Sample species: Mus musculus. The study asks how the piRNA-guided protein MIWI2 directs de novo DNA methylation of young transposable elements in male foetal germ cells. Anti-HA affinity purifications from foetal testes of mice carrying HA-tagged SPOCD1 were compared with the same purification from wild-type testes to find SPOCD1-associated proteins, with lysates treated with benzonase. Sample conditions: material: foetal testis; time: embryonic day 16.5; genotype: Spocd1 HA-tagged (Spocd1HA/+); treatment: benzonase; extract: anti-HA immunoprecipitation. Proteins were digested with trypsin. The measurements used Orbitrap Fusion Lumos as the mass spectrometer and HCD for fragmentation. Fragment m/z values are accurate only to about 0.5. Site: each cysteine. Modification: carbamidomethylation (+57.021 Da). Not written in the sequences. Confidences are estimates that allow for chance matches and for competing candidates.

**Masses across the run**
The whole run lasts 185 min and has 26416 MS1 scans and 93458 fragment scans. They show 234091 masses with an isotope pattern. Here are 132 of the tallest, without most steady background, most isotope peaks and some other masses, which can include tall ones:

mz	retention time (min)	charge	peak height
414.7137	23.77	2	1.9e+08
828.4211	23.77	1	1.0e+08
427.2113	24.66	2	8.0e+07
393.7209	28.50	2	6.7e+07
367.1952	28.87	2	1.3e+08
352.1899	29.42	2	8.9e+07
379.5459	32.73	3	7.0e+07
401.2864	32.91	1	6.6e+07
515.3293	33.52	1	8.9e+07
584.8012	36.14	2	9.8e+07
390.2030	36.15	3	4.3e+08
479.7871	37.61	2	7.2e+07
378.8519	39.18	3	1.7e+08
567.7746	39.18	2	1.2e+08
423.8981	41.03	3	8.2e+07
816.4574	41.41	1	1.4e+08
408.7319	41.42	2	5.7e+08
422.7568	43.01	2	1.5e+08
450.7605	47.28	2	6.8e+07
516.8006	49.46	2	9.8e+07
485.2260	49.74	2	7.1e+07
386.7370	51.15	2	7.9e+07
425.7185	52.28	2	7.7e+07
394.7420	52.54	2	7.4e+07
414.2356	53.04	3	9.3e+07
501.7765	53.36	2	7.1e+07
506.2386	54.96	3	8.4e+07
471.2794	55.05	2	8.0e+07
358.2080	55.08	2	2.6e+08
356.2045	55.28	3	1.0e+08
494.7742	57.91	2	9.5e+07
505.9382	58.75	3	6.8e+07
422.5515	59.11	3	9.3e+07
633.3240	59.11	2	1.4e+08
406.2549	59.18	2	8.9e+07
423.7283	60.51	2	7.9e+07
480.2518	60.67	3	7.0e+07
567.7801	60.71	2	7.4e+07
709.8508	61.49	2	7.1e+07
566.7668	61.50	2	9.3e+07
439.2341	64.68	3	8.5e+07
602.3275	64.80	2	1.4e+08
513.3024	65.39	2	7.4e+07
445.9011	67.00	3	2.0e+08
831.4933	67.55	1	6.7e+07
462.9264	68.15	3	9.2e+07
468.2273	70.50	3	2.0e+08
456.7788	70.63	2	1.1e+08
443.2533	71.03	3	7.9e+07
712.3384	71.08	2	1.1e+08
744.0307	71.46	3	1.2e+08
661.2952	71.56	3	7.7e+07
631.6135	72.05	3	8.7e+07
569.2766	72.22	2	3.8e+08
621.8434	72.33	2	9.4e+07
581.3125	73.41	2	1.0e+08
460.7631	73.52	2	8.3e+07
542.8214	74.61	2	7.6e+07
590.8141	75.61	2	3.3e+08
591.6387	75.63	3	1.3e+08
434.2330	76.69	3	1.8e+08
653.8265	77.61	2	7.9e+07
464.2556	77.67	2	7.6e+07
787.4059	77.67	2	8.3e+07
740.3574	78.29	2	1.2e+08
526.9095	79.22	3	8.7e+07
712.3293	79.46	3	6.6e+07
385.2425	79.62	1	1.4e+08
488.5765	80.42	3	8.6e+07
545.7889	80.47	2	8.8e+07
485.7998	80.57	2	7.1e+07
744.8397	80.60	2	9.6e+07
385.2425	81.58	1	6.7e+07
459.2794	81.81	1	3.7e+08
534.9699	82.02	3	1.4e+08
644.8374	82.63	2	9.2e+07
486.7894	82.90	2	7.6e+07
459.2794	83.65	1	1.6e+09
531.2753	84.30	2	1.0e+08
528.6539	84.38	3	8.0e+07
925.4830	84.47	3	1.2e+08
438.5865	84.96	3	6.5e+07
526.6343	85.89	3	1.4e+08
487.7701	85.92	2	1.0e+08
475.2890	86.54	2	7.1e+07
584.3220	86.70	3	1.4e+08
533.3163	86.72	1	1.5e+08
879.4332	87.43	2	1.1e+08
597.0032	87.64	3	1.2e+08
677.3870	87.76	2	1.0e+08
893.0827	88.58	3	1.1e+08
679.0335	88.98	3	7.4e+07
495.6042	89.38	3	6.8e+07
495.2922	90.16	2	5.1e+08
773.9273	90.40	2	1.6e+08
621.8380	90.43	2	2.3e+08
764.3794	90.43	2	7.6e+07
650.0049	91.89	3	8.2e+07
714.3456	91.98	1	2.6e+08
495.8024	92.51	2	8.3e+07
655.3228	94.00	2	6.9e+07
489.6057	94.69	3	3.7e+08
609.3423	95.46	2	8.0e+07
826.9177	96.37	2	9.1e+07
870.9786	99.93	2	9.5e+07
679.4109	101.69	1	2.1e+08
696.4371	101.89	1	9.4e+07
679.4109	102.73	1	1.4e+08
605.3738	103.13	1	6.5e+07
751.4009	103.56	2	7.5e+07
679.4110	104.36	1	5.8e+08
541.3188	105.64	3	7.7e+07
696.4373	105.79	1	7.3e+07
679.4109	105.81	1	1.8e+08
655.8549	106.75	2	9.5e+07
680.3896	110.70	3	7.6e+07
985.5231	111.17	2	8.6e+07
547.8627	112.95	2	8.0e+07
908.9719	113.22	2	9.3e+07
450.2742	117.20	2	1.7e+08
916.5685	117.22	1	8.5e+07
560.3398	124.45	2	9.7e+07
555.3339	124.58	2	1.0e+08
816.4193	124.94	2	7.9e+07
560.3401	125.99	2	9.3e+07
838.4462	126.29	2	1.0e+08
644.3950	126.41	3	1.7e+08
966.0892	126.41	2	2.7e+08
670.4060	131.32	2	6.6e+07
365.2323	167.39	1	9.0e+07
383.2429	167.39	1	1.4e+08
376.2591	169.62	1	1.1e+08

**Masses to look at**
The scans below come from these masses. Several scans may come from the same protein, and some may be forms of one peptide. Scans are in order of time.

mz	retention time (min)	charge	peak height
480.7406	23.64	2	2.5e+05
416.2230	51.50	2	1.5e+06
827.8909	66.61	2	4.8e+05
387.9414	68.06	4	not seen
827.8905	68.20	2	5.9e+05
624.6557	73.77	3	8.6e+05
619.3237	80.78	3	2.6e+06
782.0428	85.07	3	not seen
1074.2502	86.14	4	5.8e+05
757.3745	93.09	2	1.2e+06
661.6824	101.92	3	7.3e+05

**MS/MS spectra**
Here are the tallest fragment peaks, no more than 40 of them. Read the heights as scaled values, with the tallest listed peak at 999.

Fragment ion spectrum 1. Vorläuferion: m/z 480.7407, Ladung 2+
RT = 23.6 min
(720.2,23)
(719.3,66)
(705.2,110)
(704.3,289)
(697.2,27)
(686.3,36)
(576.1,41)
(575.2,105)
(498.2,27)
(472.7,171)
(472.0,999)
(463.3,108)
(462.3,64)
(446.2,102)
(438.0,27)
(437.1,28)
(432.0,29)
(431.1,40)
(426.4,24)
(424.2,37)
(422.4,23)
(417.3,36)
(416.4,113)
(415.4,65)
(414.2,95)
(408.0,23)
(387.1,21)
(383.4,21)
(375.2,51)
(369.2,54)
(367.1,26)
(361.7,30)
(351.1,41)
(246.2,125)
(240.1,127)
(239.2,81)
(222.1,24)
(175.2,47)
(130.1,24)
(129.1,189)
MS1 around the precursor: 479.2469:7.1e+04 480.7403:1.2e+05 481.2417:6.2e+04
Top hit: QKEEAEAR (prob. 99%)
From: MAP7 domain-containing protein 1 (Map7d1, A2AJI0)
Ions assigned: 175.2 (y1+), 239.2 (b2-H2O+), 240.1 (b2-NH3+), 246.2 (y2+), 369.2 (b3-NH3+), 375.2 (y3+), 446.2 (y4+), 472.0 (precursor-H2O++), 498.2 (b4-NH3+), 575.2 (y5+), 576.1 (y5+ isotope), 686.3 (y6-H2O+), 697.2 (b6-H2O+), 704.3 (y6+), 705.2 (y6+ isotope)

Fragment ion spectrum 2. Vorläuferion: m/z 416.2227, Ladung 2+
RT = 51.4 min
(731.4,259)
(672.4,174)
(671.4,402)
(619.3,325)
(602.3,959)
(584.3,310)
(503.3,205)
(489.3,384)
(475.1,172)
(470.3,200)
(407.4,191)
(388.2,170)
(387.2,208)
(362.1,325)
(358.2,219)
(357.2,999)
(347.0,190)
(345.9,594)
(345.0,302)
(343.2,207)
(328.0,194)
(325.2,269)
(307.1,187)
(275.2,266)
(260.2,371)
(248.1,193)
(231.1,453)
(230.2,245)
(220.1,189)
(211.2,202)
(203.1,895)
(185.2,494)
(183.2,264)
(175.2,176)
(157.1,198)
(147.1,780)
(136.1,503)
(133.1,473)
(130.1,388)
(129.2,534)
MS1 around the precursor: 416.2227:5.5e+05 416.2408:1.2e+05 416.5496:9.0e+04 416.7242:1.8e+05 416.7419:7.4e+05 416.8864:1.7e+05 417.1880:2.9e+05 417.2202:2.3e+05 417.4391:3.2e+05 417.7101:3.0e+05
Top hit: CSNLPLK (prob. 99%)
From: Ribosomal biogenesis protein LAS1L (Las1l, A2BE28)
Ions assigned: 129.2 (y1-H2O+), 133.1 (a1+), 147.1 (y1+), 220.1 (a2+), 230.2 (b2-H2O+), 248.1 (b2+), 260.2 (y2+), 357.2 (y3+), 358.2 (y3+ isotope), 362.1 (b3+), 407.4 (precursor-H2O++), 470.3 (y4+), 475.1 (b4+), 584.3 (y5+), 671.4 (y6+), 672.4 (y6+ isotope)

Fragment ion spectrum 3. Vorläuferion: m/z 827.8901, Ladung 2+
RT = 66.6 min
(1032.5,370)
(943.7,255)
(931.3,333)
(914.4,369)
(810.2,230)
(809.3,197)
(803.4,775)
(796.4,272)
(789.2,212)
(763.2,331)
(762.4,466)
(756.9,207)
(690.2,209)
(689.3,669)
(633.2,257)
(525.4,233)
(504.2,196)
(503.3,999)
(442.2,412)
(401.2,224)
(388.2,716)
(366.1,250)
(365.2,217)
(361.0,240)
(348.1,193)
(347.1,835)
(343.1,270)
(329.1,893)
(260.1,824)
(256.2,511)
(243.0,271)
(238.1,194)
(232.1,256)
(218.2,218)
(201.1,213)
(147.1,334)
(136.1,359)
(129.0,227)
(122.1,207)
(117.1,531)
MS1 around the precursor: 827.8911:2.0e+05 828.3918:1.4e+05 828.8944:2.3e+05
Top hit: VCSIYTQNGEN[Deamidated]GLAK (prob. 99%)
From: Ribosomal biogenesis protein LAS1L (Las1l, A2BE28)
Ions assigned: 129.0 (y1-H2O+), 136.1 (Imm-Y), 147.1 (y1+), 201.1 (y2-NH3+), 218.2 (y2+), 232.1 (a2+), 260.1 (b2+), 329.1 (b3-H2O+), 347.1 (b3+), 388.2 (y4+), 442.2 (b4-H2O+), 503.3 (y5+), 504.2 (y5+ isotope), 689.3 (y7+), 690.2 (y7+ isotope), 803.4 (y8+), 931.3 (y9+), 1032.5 (y10+)

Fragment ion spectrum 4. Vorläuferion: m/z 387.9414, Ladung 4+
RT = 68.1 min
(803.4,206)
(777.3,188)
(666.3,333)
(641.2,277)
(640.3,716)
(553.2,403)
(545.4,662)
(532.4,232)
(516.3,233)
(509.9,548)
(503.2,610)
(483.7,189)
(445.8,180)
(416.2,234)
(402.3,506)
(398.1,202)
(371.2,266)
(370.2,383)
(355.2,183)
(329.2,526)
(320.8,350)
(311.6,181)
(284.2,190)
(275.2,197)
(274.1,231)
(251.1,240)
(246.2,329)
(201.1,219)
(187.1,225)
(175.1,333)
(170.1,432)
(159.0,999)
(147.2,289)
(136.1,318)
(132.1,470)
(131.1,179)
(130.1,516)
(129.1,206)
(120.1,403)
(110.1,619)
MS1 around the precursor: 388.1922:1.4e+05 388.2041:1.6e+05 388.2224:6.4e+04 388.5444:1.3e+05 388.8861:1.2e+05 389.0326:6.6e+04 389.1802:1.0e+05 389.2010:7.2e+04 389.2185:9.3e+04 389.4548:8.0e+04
Top hit: WSWAGALHHSSPGR (prob. 99%)
From: MAP7 domain-containing protein 1 (Map7d1, A2AJI0)
Ions assigned: 110.1 (Imm-H), 159.0 (Imm-W), 175.1 (y1+), 246.2 (a2+), 274.1 (b2+), 320.8 (y6++), 329.2 (y3+), 398.1 (y4-H2O+), 416.2 (y4+), 445.8 (y8++), 503.2 (y5+), 509.9 (y10++), 545.4 (y11++), 640.3 (y6+), 777.3 (y7+)

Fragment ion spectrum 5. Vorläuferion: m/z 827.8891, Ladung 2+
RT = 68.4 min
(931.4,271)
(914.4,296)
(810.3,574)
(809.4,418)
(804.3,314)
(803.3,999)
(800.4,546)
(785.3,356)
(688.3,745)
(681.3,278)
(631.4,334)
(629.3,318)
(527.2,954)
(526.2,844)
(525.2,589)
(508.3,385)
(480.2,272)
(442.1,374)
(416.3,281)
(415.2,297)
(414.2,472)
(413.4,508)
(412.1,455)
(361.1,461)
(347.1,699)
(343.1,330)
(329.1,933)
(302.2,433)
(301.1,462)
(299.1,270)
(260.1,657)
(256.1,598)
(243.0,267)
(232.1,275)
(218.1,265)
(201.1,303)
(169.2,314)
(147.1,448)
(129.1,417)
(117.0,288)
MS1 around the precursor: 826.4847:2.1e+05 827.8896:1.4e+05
The same precursor as scan 3, but 2 min later. A modification may sit on another residue here, which would move the fragments between the two sites. Shared peaks include that scan's b2+, b3+, y1+, y2+, y8+ and y9+.
Top hit: VCSIYTQN[Deamidated]GENGLAK (prob. 98%)
From: Ribosomal biogenesis protein LAS1L (Las1l, A2BE28)
Ions assigned: 129.1 (y1-H2O+), 147.1 (y1+), 218.1 (y2+), 232.1 (a2+), 243.0 (b2-NH3+), 260.1 (b2+), 329.1 (b3-H2O+), 347.1 (b3+), 442.1 (b4-H2O+), 631.4 (y6+), 688.3 (y7+), 803.3 (y8+), 804.3 (y8+ isotope), 914.4 (y9-NH3+), 931.4 (y9+)

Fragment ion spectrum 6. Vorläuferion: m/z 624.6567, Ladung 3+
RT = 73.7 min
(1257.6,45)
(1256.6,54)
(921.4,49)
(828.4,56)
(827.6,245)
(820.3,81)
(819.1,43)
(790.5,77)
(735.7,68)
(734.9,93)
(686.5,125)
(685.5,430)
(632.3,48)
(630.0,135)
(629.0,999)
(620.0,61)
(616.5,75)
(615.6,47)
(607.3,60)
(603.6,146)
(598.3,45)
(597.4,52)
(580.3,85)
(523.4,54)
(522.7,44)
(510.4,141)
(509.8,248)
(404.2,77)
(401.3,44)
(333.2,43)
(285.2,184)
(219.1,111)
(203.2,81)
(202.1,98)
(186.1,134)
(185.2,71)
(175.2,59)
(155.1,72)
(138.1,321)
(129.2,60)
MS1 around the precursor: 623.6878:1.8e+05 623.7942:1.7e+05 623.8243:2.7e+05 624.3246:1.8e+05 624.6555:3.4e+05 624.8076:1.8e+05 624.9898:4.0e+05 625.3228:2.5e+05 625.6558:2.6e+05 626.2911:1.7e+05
Top hit: AM[Oxidation]GQVLPDEEQEKLLR (prob. 99%)
From: Ribosomal biogenesis protein LAS1L (Las1l, A2BE28)
Ions assigned: 175.2 (y1+), 219.1 (b2+), 401.3 (y3+), 404.2 (b4+), 522.7 (y8++), 580.3 (y9++), 616.5 (b6+), 620.0 (y10-H2O++), 629.0 (y10++), 685.5 (y11++), 734.9 (y12++), 827.6 (y14++), 1256.6 (y10+), 1257.6 (y10+ isotope)

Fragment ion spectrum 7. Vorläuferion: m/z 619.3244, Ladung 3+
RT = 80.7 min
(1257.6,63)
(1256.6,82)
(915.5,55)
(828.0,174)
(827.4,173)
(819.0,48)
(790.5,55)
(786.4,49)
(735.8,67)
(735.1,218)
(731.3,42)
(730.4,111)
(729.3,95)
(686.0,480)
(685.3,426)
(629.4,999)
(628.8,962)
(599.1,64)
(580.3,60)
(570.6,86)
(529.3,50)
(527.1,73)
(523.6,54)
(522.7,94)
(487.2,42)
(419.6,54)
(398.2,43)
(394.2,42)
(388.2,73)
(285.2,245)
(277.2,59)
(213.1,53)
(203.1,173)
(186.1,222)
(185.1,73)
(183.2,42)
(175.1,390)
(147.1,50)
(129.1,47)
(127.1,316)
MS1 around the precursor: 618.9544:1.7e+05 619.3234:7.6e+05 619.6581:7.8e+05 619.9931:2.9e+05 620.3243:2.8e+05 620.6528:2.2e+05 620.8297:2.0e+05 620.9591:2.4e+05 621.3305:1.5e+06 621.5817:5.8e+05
Relative to scan 6, the neutral mass is about 16.00 Da lighter. Recurring here: that scan's y1+, y8++, y9++, y10+, y10++, y11++, y12++ and y14++. Moved by the same mass: scan 6's b2+ to 203.1, b4+ to 388.2.
Top hit: AMGQVLPDEEQEKLLR (prob. 99%)
From: Ribosomal biogenesis protein LAS1L (Las1l, A2BE28)
Ions assigned: 175.1 (y1+), 185.1 (b2-H2O+), 203.1 (b2+), 388.2 (b4+), 419.6 (y10+++), 487.2 (b5+), 522.7 (y8++), 529.3 (y4+), 580.3 (y9++), 628.8 (y10++), 685.3 (y11++), 735.1 (y12++), 786.4 (y6+), 827.4 (y14++), 915.5 (y7+), 1256.6 (y10+), 1257.6 (y10+ isotope)

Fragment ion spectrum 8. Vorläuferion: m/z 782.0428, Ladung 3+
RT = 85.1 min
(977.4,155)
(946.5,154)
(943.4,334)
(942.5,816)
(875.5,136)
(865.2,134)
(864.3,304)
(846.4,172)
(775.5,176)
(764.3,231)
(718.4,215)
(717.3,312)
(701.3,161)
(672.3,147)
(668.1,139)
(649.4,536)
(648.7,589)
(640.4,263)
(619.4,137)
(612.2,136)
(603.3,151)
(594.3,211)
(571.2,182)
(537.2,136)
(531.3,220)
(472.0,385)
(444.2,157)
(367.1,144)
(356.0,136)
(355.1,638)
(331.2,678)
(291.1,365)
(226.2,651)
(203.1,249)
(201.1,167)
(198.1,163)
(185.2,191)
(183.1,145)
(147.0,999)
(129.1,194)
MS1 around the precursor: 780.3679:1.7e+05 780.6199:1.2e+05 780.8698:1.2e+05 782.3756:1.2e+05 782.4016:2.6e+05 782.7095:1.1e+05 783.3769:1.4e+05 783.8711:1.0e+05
Top hit: DSM[Oxidation]QKEELAPQEPQWSLPSK (prob. 99%)
From: MAP7 domain-containing protein 1 (Map7d1, A2AJI0)
Ions assigned: 129.1 (y1-H2O+), 147.0 (y1+), 203.1 (b2+), 331.2 (y3+), 444.2 (y4+), 472.0 (y8++), 531.3 (y5+), 648.7 (y11++), 717.3 (y6+), 846.4 (b7-H2O+), 864.3 (b7+), 865.2 (b7+ isotope), 942.5 (y8+), 943.4 (y8+ isotope), 977.4 (b8+)

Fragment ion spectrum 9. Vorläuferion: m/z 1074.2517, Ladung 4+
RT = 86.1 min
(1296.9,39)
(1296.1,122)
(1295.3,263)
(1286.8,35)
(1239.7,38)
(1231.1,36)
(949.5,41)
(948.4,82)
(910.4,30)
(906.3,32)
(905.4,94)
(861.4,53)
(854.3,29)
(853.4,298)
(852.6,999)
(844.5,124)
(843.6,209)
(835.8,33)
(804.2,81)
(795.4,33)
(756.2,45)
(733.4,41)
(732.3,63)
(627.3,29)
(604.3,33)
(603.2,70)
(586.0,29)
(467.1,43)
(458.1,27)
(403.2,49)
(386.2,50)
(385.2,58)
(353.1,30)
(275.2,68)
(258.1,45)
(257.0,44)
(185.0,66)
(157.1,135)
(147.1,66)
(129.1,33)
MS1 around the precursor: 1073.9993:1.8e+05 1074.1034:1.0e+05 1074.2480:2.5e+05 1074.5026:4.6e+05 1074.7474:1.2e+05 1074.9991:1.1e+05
Top hit: AIEGSSSSSTGKAPYTLDTLHEDLQPPGTNCESEESIQQK selected as M+2 (prob. 90%)
From: Ribosomal biogenesis protein LAS1L (Las1l, A2BE28)
Ions assigned: 129.1 (y1-H2O+), 147.1 (y1+), 157.1 (a2+), 185.0 (b2+), 257.0 (y2-H2O+), 258.1 (y2-NH3+), 275.2 (y2+), 353.1 (b4-H2O+), 385.2 (y3-H2O+), 403.2 (y3+), 458.1 (b5+), 603.2 (y5+), 732.3 (y6+), 804.2 (y14++), 852.6 (y15++), 861.4 (y7+), 948.4 (y8+), 949.5 (y8+ isotope), 1231.1 (b24++), 1295.3 (b25++)

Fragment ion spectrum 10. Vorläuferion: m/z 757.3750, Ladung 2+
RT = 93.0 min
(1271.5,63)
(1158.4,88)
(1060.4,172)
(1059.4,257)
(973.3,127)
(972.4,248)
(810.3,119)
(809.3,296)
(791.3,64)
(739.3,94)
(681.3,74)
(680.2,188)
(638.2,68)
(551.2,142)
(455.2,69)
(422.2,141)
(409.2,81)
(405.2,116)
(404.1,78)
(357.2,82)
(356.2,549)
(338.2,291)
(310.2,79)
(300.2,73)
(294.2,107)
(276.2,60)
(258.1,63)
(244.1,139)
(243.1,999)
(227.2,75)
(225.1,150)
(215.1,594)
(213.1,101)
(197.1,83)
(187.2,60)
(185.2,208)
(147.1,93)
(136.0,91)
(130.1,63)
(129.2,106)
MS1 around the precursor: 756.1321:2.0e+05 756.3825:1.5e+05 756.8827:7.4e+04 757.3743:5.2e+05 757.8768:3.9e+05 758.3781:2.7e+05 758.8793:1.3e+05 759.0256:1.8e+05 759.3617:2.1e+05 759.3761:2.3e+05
Top hit: ELLVSYEEEQFK (prob. 99%)
From: Ribosomal biogenesis protein LAS1L (Las1l, A2BE28)
Ions assigned: 136.0 (Imm-Y), 147.1 (y1+), 215.1 (a2+), 225.1 (b2-H2O+), 243.1 (b2+), 276.2 (y2-H2O+), 294.2 (y2+), 338.2 (b3-H2O+), 356.2 (b3+), 357.2 (b3+ isotope), 404.1 (y3-H2O+), 405.2 (y3-NH3+ or y6++), 422.2 (y3+), 455.2 (b4+), 551.2 (y4+), 680.2 (y5+), 681.3 (y5+ isotope), 791.3 (y6-H2O+), 809.3 (y6+), 810.3 (y6+ isotope), 972.4 (y7+), 973.3 (y7+ isotope), 1059.4 (y8+), 1060.4 (y8+ isotope), 1158.4 (y9+), 1271.5 (y10+)

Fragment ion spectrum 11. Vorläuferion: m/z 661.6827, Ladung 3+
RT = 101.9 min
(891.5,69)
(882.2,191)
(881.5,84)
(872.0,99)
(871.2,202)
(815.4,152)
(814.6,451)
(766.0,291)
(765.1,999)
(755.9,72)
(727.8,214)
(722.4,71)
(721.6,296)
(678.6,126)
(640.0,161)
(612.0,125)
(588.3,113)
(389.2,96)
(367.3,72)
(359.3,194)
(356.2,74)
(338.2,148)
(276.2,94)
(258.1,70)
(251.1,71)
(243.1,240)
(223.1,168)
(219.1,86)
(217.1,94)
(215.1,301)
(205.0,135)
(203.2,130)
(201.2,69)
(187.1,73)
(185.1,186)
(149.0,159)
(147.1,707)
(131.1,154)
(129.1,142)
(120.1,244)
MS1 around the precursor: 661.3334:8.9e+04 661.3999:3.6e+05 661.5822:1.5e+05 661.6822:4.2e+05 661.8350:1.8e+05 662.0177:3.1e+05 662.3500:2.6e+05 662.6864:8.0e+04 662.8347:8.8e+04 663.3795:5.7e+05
Relative to scan 10, the neutral mass is about 469.29 Da heavier. The peaks in common include that scan's b2+, b3+ and y1+. Moved by the same mass: scan 10's y3+ to 891.5 (y7+ here).
Top hit: ELLVSYEEEQFKVLEK (prob. 99%)
From: Ribosomal biogenesis protein LAS1L (Las1l, A2BE28)
Ions assigned: 120.1 (Imm-F), 129.1 (y1-H2O+), 147.1 (y1+), 215.1 (a2+), 243.1 (b2+), 258.1 (y2-H2O+), 276.2 (y2+), 338.2 (b3-H2O+), 356.2 (b3+), 389.2 (y3+), 640.0 (y10++), 721.6 (y11++), 755.9 (y12-H2O++), 765.1 (y12++), 814.6 (y13++), 871.2 (y14++), 891.5 (y7+)

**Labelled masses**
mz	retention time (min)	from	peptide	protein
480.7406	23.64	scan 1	QKEEAEAR	Map7d1
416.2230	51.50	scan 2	CSNLPLK	Las1l
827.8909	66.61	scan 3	VCSIYTQNGEN[Deamidated]GLAK	Las1l
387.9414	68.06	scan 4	WSWAGALHHSSPGR	Map7d1
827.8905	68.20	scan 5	VCSIYTQN[Deamidated]GENGLAK	Las1l
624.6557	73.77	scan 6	AM[Oxidation]GQVLPDEEQEKLLR	Las1l
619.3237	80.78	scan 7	AMGQVLPDEEQEKLLR	Las1l
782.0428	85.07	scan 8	DSM[Oxidation]QKEELAPQEPQWSLPSK	Map7d1
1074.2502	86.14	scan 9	AIEGSSSSSTGKAPYTLDTLHEDLQPPGTNCESEESIQQK selected as M+2	Las1l
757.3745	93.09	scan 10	ELLVSYEEEQFK	Las1l
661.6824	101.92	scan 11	ELLVSYEEEQFKVLEK	Las1l

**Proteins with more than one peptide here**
- Scans 1, 4 and 8: 3 peptides of MAP7 domain-containing protein 1 (Map7d1, A2AJI0). These scans cover residues 233-246, 681-688 and 764-783 of its 846 residues.
- Scans 2, 3, 5, 6, 7, 9, 10 and 11: 6 peptides of Ribosomal biogenesis protein LAS1L (Las1l, A2BE28). These scans cover residues 118-124, 255-270 and 471-541 of its 776 residues.